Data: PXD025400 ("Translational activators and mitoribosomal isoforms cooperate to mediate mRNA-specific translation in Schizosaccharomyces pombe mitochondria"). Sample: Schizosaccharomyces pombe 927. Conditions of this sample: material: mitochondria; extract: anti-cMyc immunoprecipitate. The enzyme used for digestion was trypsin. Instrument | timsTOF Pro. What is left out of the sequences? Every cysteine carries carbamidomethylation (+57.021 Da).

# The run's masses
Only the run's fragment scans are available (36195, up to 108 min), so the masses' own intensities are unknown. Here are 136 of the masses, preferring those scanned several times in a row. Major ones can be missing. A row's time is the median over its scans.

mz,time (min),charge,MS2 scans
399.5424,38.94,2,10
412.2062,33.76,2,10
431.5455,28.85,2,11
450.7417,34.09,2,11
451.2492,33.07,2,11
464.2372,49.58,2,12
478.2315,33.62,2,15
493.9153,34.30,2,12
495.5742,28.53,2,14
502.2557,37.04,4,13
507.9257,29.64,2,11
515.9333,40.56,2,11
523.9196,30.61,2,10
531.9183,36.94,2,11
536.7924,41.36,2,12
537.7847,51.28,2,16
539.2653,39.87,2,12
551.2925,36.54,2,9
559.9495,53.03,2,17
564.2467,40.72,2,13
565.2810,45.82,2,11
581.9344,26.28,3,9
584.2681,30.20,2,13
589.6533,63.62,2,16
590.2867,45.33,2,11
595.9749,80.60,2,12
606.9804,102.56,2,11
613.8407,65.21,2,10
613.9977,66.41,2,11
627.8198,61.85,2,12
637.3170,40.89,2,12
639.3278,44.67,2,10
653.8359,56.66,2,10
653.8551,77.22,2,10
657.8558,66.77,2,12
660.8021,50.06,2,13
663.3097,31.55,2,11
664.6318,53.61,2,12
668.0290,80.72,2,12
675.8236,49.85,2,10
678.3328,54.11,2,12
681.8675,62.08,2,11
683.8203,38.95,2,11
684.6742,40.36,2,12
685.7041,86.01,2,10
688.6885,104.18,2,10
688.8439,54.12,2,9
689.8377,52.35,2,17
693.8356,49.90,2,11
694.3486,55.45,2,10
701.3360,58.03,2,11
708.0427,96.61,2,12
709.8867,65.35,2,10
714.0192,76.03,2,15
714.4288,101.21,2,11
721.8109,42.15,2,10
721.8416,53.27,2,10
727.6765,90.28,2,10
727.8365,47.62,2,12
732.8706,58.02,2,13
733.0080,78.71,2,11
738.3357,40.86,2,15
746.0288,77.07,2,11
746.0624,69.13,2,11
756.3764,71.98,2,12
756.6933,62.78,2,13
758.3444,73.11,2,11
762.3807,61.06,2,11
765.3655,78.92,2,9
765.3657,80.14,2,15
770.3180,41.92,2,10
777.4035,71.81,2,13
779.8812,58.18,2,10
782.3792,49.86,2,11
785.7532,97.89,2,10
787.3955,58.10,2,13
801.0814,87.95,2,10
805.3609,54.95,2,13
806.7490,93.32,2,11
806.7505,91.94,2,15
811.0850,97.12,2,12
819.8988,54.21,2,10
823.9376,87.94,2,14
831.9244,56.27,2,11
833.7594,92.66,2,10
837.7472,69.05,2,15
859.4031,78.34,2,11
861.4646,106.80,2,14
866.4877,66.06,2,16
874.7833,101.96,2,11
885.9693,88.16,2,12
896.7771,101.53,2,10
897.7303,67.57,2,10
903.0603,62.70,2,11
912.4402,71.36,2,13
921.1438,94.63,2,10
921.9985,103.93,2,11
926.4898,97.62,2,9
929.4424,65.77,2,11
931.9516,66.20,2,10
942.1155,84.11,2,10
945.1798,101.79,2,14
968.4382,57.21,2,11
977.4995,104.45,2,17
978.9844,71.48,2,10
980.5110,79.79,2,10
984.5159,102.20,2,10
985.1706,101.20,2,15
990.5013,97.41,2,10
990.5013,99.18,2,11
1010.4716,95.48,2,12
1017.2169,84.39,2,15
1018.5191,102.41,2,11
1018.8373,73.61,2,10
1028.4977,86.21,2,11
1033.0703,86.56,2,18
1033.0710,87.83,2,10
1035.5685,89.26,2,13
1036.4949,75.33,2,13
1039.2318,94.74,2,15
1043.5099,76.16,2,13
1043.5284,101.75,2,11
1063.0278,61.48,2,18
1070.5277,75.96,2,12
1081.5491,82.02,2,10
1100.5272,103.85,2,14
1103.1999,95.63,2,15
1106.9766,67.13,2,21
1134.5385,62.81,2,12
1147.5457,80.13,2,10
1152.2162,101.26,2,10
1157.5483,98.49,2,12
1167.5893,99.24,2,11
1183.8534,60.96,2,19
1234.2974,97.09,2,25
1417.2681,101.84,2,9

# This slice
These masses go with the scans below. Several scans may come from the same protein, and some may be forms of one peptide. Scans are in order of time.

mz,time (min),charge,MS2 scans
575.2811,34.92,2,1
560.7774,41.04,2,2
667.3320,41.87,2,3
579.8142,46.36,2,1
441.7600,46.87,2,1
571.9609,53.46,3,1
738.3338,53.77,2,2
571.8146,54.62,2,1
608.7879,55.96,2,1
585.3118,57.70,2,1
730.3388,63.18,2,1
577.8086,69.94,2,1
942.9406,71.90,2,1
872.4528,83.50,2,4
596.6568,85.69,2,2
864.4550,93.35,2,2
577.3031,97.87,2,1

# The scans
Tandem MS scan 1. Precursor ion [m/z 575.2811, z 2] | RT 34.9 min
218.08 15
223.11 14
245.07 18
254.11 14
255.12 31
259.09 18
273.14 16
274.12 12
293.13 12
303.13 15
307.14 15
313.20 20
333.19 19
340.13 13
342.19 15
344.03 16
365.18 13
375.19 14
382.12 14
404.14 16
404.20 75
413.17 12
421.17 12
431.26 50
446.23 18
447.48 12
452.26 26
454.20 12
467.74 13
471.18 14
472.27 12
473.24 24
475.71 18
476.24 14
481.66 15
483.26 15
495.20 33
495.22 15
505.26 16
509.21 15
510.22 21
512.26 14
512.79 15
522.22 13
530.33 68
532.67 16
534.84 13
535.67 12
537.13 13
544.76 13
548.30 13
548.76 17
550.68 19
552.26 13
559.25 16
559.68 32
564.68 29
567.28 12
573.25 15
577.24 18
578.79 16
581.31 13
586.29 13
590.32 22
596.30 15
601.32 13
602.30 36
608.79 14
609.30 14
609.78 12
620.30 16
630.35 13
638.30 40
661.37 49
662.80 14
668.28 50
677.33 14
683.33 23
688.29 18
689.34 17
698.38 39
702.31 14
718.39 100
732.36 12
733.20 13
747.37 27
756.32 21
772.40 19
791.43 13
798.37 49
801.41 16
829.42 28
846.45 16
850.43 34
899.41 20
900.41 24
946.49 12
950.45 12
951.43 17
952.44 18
Ion assignments: 431.26 y4, 530.33 y5 +V, 661.37 y6 +M, 718.39 y7 +G, 846.45 y8 +Q, 829.42 y8-17, 471.18 b5-18
Candidate: ESSQGMVGQVK
P(correct): 90%
Source protein: RuvB-like helicase 2 (rvb2, O94692)

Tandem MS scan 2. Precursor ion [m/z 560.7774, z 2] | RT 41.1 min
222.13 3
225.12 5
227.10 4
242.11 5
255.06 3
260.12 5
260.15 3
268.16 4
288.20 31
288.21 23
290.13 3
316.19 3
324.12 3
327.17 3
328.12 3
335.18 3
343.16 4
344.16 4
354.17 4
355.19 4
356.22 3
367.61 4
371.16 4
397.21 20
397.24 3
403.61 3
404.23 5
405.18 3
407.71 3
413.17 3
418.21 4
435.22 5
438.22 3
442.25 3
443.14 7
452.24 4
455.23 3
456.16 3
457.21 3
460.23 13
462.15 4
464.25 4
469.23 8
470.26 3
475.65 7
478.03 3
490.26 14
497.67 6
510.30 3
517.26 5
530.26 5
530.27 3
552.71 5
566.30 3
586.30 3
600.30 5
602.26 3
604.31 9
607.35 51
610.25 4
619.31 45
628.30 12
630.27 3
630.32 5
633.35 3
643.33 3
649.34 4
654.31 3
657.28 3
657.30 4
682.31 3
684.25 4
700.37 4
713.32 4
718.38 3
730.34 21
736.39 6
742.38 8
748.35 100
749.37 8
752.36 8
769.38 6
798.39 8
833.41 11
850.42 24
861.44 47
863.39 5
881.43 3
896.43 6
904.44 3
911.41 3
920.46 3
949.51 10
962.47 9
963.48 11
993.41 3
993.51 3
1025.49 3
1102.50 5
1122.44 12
Ion assignments: 288.20 y2 +IR, 490.26 y4 +SD, 619.31 y5 +E, 748.35 y6 +E, 861.44 y7 +I, 962.47 y8 +T, 517.26 y9^2 +A, 260.12 b3 +SAT, 730.34 y6-18, 242.11 b3-18, 355.19 b4-18
Candidate: SATIEESDIR
P(correct): 99%
Source protein: RuvB-like helicase 2 (rvb2, O94692)
Likely also present: ATVNEPIYSK (2+), giving 397.21 y3, 510.30 y4, 607.35 y5, 736.39 y6

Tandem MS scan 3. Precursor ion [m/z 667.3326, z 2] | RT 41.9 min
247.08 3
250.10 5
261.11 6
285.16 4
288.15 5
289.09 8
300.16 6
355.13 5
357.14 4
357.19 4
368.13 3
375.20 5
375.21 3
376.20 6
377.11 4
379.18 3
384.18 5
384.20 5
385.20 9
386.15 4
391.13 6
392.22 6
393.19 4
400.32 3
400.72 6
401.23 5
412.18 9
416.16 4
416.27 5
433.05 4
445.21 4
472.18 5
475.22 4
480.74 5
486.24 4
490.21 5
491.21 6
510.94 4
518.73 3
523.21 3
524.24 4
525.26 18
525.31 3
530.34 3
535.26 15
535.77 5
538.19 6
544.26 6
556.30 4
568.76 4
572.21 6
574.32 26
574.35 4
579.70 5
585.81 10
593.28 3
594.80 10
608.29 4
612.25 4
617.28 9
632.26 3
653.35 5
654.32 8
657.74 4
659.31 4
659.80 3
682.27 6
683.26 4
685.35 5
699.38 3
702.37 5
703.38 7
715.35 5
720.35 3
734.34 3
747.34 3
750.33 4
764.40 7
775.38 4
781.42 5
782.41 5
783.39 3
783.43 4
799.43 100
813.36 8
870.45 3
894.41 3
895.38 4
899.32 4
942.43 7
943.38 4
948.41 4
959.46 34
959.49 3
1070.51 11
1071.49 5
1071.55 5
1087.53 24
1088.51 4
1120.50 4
Ion assignments: 574.32 y5, 702.37 y6 +Q, 799.43 y7 +P, 959.46 y8 +C, 1087.53 y9 +Q, 544.26 y9^2, 375.20 b3 +FVQ, 685.35 y6-17, 781.42 y7-18, 942.43 y8-17, 535.26 y9-18^2, 300.16 internal GEI, 386.15 internal QCP, 412.18 internal PQGE, 525.26 internal PQGEI
Candidate: FVQCPQGEIQK
P(correct): 99%
Source protein: RuvB-like helicase 2 (rvb2, O94692)

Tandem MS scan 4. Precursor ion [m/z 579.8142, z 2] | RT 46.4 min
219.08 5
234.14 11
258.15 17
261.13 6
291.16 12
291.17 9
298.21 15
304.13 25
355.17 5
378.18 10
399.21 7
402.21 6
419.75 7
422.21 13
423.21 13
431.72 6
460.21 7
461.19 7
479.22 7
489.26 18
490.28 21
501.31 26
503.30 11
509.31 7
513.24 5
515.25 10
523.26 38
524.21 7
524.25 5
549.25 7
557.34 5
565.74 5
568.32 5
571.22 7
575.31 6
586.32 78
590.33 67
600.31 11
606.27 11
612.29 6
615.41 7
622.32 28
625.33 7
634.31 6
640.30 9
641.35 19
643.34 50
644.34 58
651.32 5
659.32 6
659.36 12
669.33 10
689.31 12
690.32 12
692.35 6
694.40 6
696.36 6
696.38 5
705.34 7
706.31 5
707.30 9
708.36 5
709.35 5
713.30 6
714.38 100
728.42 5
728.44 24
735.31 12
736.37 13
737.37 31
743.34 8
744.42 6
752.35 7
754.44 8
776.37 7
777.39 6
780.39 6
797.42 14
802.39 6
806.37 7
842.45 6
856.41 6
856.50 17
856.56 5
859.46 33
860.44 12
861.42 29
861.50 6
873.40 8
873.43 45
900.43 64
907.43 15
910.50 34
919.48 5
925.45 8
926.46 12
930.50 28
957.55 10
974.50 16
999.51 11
Ion assignments: 489.26 y5, 586.32 y6 +P, 643.34 y7 +G, 714.38 y8 +A, 861.42 y9 +M[Oxidation], 974.50 y10 +L, 298.21 b3 +AIL, 568.32 y6-18, 625.33 y7-18, 696.36 y8-18, 797.42 y9-64, 422.21 y9-18^2, 910.50 y10-64, 509.31 b6-64
Candidate: AILM[Oxidation]AGPPSTGK
P(correct): 99%
Source protein: RuvB-like helicase 2 (rvb2, O94692)

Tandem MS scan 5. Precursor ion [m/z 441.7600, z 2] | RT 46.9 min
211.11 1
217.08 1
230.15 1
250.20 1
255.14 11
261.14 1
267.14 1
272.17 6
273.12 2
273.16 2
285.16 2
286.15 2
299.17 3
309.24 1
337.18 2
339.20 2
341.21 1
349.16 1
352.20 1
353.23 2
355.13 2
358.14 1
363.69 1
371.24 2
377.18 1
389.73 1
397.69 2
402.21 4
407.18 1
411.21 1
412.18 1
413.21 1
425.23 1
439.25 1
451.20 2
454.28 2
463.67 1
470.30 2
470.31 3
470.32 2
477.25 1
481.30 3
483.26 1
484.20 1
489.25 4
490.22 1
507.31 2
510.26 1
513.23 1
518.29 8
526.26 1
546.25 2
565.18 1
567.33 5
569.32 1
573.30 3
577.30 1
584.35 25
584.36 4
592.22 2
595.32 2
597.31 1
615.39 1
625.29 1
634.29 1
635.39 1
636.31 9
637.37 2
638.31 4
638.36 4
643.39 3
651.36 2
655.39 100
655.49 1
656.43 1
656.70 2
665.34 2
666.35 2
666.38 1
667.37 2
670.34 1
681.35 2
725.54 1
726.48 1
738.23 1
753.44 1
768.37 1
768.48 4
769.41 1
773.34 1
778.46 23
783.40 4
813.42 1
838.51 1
Ion assignments: 272.17 y2 +PR, 371.24 y3 +V, 470.31 y4 +V, 584.35 y5 +N, 655.39 y6 +A, 768.48 y7 +I, 299.17 b3 +NIA, 413.21 b4 +N, 255.14 y2-17, 567.33 y5-17, 638.36 y6-17, 211.11 b2-17
Candidate: NIANVVPR
P(correct): 99%
Source protein: Carbonic anhydrase (SPBP8B7.05c, O94255)

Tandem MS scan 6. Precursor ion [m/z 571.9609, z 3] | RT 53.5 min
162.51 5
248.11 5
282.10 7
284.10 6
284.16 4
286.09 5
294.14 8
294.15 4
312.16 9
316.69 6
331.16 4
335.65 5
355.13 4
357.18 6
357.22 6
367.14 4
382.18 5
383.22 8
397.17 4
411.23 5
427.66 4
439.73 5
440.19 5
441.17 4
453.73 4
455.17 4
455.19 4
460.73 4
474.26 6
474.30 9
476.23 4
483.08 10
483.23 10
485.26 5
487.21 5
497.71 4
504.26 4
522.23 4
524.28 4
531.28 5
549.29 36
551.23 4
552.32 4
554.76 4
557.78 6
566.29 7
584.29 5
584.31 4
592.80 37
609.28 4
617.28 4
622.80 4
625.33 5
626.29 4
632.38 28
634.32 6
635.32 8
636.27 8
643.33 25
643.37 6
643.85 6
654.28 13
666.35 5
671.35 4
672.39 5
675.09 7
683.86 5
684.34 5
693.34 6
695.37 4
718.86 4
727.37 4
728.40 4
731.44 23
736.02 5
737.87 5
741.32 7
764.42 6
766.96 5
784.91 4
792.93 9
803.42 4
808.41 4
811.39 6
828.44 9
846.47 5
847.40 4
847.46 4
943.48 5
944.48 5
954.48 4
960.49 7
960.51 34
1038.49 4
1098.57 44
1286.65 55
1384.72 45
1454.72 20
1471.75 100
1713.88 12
Ion assignments: 632.38 y5, 316.69 y5^2, 731.44 y6 +V, 846.47 y7 +D, 960.51 y8 +N, 549.29 y9^2 +H, 592.80 y10^2 +S, 643.33 y11^2 +T, 1384.72 y12 +V, 1471.75 y13 +S, 792.93 y14^2 +I, 357.22 y6-18^2, 943.48 y8-17, 584.29 y10-17^2, 634.32 y11-18^2, 683.86 y12-18^2, 1454.72 y13-17, 727.37 y13-18^2, 312.16 b3-18, 411.23 b4-18, 566.29 precursor-17^3, 1713.88 precursor, 367.14 internal HND, 440.19 internal TSHN, 944.48 y8-17+i
Candidate: [Acetyl]-SISVTSHNDVSKLER
P(correct): 99%
Source protein: RuvB-like helicase 2 (rvb2, O94692)

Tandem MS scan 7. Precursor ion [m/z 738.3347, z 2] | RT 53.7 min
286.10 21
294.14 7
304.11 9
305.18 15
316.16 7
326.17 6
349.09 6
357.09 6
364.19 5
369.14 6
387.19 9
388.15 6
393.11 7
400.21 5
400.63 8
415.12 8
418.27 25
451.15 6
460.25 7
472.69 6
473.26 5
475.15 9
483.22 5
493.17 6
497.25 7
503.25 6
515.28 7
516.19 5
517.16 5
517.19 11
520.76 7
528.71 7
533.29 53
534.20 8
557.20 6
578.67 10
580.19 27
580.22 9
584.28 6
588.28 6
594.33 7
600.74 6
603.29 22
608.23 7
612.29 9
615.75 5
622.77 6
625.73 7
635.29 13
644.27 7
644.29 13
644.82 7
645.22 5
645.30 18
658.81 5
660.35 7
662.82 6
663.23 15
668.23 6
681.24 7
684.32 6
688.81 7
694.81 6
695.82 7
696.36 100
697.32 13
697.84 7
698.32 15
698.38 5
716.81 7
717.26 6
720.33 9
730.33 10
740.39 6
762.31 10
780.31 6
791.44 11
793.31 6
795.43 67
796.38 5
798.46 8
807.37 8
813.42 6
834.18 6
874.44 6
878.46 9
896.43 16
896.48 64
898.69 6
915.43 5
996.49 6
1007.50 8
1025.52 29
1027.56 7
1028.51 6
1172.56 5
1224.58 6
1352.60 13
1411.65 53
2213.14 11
Ion assignments: 305.18 y3 +GTK, 418.27 y4 +L, 533.29 y5 +D, 696.36 y6 +Y, 795.43 y7 +V, 896.48 y8 +T, 1025.52 y9 +E, 1172.56 y10 +M[Oxidation], 644.29 y11^2 +D, 694.81 y12^2 +T, 304.11 b3 +STD, 451.15 b4 +M[Oxidation], 580.19 b5 +E, 681.24 b6 +T, 780.31 b7 +V, 515.28 y5-18, 878.46 y8-18, 1007.50 y9-18, 612.29 y11-64^2, 635.29 y11-18^2, 662.82 y12-64^2, 286.10 b3-18, 516.19 b5-64, 663.23 b6-18, 762.31 b7-18, 364.19 internal TVY
Candidate: STDM[Oxidation]ETVYDLGTK
P(correct): 99%
Source protein: RuvB-like helicase 2 (rvb2, O94692)

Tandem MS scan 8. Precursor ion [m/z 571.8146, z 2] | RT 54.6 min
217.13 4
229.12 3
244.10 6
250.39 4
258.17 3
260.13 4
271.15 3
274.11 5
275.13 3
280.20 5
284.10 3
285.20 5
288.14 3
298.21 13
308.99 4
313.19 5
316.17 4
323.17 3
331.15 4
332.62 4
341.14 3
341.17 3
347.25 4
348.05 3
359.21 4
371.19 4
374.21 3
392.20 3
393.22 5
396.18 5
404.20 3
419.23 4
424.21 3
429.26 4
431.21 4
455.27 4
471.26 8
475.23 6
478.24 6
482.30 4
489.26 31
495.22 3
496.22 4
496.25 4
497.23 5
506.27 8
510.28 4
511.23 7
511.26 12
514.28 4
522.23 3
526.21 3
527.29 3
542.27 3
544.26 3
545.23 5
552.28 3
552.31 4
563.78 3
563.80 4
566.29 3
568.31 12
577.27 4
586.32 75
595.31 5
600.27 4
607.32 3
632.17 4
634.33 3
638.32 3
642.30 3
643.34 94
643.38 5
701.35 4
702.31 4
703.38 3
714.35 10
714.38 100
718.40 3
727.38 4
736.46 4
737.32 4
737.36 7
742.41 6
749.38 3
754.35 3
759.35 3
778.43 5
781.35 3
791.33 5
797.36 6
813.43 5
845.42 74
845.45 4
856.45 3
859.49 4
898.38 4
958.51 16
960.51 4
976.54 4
Against scan 4, the neutral mass is about 16.00 Da lighter. The peaks in common include that scan's b3, y5, y6, y7 and y8. Moved by the same mass: that scan's y9 to 845.42, y10 to 958.51.
Ion assignments: 489.26 y5, 586.32 y6 +P, 643.34 y7 +G, 714.38 y8 +A, 845.42 y9 +M, 958.51 y10 +L, 298.21 b3 +AIL, 429.26 b4 +M, 374.21 y4-18, 471.26 y5-18, 568.31 y6-18, 527.29 y11-18^2, 280.20 b3-18, 316.17 internal LMA, 323.17 internal AGPP
Candidate: AILMAGPPSTGK
P(correct): 99%
Source protein: RuvB-like helicase 2 (rvb2, O94692)

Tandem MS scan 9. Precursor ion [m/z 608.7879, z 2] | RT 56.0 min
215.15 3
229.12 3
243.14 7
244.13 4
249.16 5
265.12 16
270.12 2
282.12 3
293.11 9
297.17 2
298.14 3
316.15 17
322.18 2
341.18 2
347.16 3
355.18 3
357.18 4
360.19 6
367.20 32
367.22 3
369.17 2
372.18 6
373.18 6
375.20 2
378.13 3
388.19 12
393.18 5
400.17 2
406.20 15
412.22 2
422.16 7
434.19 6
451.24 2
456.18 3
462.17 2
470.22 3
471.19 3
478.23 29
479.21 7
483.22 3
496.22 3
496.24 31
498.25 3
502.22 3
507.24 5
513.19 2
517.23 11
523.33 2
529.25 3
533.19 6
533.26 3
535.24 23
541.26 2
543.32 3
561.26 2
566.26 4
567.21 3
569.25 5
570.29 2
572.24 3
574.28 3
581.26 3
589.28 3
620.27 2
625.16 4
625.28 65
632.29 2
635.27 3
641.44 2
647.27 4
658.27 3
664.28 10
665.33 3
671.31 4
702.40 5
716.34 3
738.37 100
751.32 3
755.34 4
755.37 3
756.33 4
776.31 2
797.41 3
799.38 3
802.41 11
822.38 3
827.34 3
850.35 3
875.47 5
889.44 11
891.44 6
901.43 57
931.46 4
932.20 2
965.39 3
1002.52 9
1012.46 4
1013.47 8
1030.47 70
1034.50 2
Ion assignments: 367.20 y3 +YGK, 496.24 y4 +E, 625.28 y5 +E, 738.37 y6 +L, 901.43 y7 +Y, 1030.47 y8 +E, 316.15 b3 +SVE, 479.21 b4 +Y, 478.23 y4-18, 1012.46 y8-18, 298.14 b3-18, 229.12 internal VE, 265.12 internal EY-28, 293.11 internal EY, 388.19 internal EYL-18, 406.20 internal EYL, 422.16 internal EEY, 535.24 internal EYLE
Candidate: SVEYLEEYGK
P(correct): 99%
Source protein: RuvB-like helicase 2 (rvb2, O94692)

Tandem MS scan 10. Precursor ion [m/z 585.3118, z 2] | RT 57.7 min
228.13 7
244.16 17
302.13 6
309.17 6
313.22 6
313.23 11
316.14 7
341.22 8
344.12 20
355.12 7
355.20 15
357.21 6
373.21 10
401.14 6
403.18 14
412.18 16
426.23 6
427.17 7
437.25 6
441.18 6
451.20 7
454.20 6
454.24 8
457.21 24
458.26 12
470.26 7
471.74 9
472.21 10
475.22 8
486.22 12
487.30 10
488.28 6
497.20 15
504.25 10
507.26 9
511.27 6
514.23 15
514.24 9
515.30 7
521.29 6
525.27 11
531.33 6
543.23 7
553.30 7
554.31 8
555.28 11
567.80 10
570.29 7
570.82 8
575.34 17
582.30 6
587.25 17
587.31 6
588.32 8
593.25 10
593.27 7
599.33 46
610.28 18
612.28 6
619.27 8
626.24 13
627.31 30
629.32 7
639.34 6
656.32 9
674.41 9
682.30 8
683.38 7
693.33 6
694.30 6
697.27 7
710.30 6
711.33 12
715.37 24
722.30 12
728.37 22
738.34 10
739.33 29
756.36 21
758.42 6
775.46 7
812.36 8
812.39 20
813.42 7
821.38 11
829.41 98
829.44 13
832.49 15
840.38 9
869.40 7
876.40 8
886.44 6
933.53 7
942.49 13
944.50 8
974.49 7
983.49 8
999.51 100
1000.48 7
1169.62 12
Ion assignments: 244.16 y2 +PK, 373.21 y3 +E, 715.37 y6 +DNL, 829.41 y7 +N, 942.49 y8 +L, 471.74 y8^2, 999.51 y9 +G, 228.13 b3 +GIG, 341.22 b4 +L, 570.29 b6 +ND, 355.20 y3-18, 812.39 y7-17, 437.25 b5-18, 1169.62 precursor, 344.12 internal NDN, 457.21 internal LNDN, 472.21 internal DNLE
Candidate: GIGLNDNLEPK
P(correct): 99%
Source protein: RuvB-like helicase 2 (rvb2, O94692)

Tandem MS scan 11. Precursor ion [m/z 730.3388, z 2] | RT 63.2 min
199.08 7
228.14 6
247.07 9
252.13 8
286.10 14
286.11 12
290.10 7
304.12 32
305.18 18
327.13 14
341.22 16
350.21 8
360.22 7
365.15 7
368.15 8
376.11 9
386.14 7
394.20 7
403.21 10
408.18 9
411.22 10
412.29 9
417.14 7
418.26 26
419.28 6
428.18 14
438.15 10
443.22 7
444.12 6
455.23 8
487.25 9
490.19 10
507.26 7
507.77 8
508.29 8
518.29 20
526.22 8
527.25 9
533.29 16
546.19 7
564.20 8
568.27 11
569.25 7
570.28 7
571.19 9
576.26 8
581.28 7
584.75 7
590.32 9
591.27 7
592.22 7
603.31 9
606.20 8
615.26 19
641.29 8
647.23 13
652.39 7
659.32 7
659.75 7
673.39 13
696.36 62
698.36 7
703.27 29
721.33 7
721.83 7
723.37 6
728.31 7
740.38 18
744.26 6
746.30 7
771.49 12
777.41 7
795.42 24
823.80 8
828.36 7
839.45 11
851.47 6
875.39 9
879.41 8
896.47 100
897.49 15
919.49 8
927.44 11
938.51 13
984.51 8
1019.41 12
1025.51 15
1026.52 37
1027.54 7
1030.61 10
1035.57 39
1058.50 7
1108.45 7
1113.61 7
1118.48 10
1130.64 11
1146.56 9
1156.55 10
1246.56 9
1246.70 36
Against scan 7, the neutral mass is about 15.99 Da lighter. The peaks in common include that scan's b3, y3, y4, y5, y6, y7, y8 and y9. Shifted by that mass: that scan's b5 to 564.20, y10 to 1156.55.
Ion assignments: 305.18 y3 +GTK, 418.26 y4 +L, 533.29 y5 +D, 696.36 y6 +Y, 795.42 y7 +V, 896.47 y8 +T, 1025.51 y9 +E, 1156.55 y10 +M, 304.12 b3 +STD, 564.20 b5 +ME, 777.41 y7-18, 286.10 b3-18, 417.14 b4-18, 546.19 b5-18, 647.23 b6-18, 746.30 b7-18, 721.33 precursor-18^2, 721.83 precursor-17^2, 376.11 internal DME
Candidate: STDMETVYDLGTK
P(correct): 99%
Source protein: RuvB-like helicase 2 (rvb2, O94692)

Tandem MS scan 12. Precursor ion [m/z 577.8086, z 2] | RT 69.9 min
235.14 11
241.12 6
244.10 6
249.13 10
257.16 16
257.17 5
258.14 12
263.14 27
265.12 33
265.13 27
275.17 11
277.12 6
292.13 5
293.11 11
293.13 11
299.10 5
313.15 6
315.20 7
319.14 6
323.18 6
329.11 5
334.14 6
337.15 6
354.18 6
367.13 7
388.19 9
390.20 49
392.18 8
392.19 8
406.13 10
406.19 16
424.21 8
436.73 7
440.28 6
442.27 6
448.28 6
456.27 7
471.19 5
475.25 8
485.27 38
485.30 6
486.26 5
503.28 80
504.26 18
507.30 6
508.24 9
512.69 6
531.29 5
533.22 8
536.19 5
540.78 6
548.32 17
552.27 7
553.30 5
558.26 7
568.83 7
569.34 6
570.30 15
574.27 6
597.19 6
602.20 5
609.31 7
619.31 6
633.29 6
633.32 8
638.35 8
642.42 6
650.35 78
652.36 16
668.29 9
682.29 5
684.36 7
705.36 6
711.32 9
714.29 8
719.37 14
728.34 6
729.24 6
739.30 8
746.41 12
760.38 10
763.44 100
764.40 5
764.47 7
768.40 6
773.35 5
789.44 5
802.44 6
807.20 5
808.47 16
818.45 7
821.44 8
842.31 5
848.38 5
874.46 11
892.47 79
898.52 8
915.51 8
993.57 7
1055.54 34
Ion assignments: 275.17 y2 +QK, 390.20 y3 +D, 503.28 y4 +L, 650.35 y5 +F, 763.44 y6 +L, 892.47 y7 +E, 1055.54 y8 +Y, 263.14 b2 +VY, 392.18 b3 +E, 258.14 y2-17, 485.27 y4-18, 486.26 y4-17, 633.32 y5-17, 746.41 y6-17, 874.46 y7-18, 235.14 a2, 265.12 internal YE-28, 293.11 internal YE, 388.19 internal YEL-18, 406.19 internal YEL
Candidate: VYELFLDQK
P(correct): 99%
Source protein: RuvB-like helicase 2 (rvb2, O94692)

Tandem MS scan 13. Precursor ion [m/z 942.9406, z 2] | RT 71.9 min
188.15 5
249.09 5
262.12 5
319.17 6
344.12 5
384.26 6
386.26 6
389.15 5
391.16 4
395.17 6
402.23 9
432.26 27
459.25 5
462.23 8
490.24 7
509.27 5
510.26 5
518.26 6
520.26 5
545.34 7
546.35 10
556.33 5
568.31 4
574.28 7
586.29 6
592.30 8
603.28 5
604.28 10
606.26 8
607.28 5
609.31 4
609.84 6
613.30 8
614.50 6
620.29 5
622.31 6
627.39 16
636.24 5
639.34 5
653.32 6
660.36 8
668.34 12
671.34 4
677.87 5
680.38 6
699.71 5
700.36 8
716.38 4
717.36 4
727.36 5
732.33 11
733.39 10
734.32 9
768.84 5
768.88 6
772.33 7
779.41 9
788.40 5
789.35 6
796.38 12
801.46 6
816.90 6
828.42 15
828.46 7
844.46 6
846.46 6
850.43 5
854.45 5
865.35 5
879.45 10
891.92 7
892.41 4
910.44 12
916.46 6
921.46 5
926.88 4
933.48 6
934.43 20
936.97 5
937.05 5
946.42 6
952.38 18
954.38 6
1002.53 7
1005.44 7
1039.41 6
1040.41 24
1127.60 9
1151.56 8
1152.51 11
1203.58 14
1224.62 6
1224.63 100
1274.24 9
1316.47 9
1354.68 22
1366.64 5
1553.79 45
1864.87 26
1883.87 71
Ion assignments: 606.26 y5, 865.35 y8 +SGD, 952.38 y9 +S, 1039.41 y10 +S, 1152.51 y11 +L, 1366.64 y13 +TI, 262.12 b2 +FN, 462.23 b4 +VT, 620.29 b6 +GT, 733.39 b7 +I, 846.46 b8 +L, 603.28 b6-17, 828.46 b8-18, 916.46 b9-17, 1002.53 b10-18, 592.30 a6, 934.43 precursor-17^2
Candidate: FNVTGTILSSSGDDGCVR
P(correct): 90%
Source protein: Nucleoporin seh1 (seh1, Q10099)
Likely also present: LDLM[Oxidation]DQGTNAM[Oxidation]DILSGR (2+), giving 319.17 y3, 432.26 y4, 545.34 y5, 789.35 b7

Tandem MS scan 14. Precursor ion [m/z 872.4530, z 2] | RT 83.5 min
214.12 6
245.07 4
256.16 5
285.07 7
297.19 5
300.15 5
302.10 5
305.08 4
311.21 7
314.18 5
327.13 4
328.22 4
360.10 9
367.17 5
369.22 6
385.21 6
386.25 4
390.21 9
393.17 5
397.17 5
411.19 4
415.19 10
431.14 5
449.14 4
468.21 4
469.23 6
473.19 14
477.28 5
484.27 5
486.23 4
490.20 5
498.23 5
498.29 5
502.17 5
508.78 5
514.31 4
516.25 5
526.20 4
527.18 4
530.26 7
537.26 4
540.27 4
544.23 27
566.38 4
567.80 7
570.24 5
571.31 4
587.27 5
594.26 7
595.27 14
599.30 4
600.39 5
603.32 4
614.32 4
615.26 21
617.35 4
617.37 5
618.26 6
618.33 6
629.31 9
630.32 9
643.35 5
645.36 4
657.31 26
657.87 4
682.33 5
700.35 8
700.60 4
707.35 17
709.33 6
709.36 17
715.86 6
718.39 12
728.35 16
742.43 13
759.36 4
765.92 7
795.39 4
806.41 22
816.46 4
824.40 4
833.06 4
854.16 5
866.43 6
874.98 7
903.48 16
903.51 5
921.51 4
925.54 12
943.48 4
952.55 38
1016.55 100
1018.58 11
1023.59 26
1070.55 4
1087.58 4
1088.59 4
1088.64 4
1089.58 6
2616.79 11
Ion assignments: 594.26 y5, 707.35 y6 +I, 806.41 y7 +V, 1016.55 y9 +PI, 508.78 y9^2, 1087.58 y10 +A, 715.86 y13^2 +DDL, 544.23 b5, 657.31 b6 +L, 728.35 b7 +A, 643.35 y6-64, 952.55 y9-64, 1023.59 y10-64, 1070.55 y10-17, 411.19 b4-18, 700.35 a7, 300.15 internal DLA, 360.10 internal EDD, 473.19 internal LEDD, 1088.59 y10+i
Candidate: ALEDDLAPIVIM[Oxidation]ASNR
P(correct): 90%
Source protein: RuvB-like helicase 2 (rvb2, O94692)

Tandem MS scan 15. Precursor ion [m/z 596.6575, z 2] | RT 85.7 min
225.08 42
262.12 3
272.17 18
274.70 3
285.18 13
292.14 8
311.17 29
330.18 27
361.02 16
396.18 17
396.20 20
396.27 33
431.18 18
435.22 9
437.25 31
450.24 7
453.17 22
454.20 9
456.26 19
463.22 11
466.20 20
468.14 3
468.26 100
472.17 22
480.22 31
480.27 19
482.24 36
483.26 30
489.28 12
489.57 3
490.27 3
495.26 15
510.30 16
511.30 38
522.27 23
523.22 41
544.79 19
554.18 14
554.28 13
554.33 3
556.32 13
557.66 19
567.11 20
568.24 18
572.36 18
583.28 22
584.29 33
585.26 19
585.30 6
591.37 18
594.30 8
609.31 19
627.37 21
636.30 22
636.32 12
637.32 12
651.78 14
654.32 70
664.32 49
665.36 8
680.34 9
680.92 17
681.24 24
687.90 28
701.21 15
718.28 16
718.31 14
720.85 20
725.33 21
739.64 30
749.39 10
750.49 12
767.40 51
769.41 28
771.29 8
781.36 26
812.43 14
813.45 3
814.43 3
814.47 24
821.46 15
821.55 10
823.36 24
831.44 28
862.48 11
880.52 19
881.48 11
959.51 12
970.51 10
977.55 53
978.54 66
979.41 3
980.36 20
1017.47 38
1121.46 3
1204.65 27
Ion assignments: -
Candidate: no peptide assigned

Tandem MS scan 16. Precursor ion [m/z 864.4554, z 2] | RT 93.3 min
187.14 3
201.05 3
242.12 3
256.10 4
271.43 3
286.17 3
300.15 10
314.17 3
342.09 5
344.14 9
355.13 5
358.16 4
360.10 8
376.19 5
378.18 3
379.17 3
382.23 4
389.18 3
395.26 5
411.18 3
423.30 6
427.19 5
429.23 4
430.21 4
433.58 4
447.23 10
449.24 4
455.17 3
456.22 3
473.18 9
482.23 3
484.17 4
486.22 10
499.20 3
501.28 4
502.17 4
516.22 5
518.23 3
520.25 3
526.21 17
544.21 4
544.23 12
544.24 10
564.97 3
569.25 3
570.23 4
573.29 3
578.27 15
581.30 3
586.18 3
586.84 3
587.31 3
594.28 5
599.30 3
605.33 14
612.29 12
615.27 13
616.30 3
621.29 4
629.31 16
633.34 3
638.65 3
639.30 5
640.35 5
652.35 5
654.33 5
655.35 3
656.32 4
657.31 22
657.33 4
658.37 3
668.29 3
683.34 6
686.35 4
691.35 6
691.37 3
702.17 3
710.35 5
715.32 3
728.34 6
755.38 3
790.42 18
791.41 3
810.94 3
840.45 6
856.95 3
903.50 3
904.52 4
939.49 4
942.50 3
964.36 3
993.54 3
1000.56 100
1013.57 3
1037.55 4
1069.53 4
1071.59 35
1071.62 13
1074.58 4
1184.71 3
Relative to scan 14, the neutral mass is about 16.00 Da lighter. Recurring here: scan 14's b5, b6 and b7. Moved by the same mass: that scan's y5 to 578.27, y6 to 691.35, y7 to 790.42, y9 to 1000.56, y10 to 1071.59.
Ion assignments: 376.19 y3 +SNR, 447.23 y4 +A, 578.27 y5 +M, 691.35 y6 +I, 790.42 y7 +V, 903.50 y8 +I, 1000.56 y9 +P, 1071.59 y10 +A, 314.17 b3 +ALE, 544.23 b5 +DD, 657.31 b6 +L, 728.34 b7 +A, 1037.55 b10 +PIV, 430.21 y4-17, 411.18 b4-18, 526.21 b5-18, 639.30 b6-18, 710.35 b7-18, 286.17 a3, 629.31 a6, 358.16 internal LED, 395.26 internal LAPI, 423.30 internal PIVI
Candidate: ALEDDLAPIVIMASNR
P(correct): 99%
Source protein: RuvB-like helicase 2 (rvb2, O94692)

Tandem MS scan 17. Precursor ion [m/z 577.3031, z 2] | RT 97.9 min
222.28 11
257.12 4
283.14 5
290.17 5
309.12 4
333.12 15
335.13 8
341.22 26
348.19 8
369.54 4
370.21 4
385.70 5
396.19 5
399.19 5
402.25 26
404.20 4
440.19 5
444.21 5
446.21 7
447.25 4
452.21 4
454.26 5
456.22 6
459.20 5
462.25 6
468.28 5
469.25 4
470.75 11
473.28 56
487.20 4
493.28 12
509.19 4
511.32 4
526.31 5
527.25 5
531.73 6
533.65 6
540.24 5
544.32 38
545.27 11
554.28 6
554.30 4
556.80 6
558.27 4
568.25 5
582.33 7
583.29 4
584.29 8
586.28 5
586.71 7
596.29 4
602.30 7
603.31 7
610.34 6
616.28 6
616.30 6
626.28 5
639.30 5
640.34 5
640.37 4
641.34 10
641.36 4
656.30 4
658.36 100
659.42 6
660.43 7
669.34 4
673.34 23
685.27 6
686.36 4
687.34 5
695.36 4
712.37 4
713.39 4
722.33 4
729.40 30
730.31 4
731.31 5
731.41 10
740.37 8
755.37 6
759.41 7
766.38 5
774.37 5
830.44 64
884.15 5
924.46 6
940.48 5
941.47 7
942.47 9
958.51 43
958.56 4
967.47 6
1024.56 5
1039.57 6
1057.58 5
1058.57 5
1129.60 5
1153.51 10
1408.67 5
Ion assignments: -
Candidate: unknown

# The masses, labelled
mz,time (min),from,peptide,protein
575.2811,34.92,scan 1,ESSQGMVGQVK,rvb2
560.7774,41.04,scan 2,SATIEESDIR,rvb2
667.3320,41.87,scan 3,FVQCPQGEIQK,rvb2
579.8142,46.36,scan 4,AILM[Oxidation]AGPPSTGK,rvb2
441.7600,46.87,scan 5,NIANVVPR,SPBP8B7.05c
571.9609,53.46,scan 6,[Acetyl]-SISVTSHNDVSKLER,rvb2
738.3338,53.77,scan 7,STDM[Oxidation]ETVYDLGTK,rvb2
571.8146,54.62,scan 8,AILMAGPPSTGK,rvb2
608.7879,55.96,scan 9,SVEYLEEYGK,rvb2
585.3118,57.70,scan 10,GIGLNDNLEPK,rvb2
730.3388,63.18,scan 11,STDMETVYDLGTK,rvb2
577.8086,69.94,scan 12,VYELFLDQK,rvb2
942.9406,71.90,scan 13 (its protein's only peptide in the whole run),FNVTGTILSSSGDDGCVR,seh1 (rests on one peptide)
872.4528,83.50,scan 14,ALEDDLAPIVIM[Oxidation]ASNR,rvb2
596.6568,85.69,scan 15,unknown,-
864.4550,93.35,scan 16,ALEDDLAPIVIMASNR,rvb2
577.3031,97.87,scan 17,unknown,-

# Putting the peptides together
- Scans 1, 2, 3, 4, 6, 7, 8, 9, 10, 11, 12, 14 and 16: 10 peptides of RuvB-like helicase 2 (rvb2, O94692). These scans cover residues 2-16, 25-46, 67-78, 159-171, 218-228, 309-324, 412-421, 423-431 and 433-442 of its 465 residues.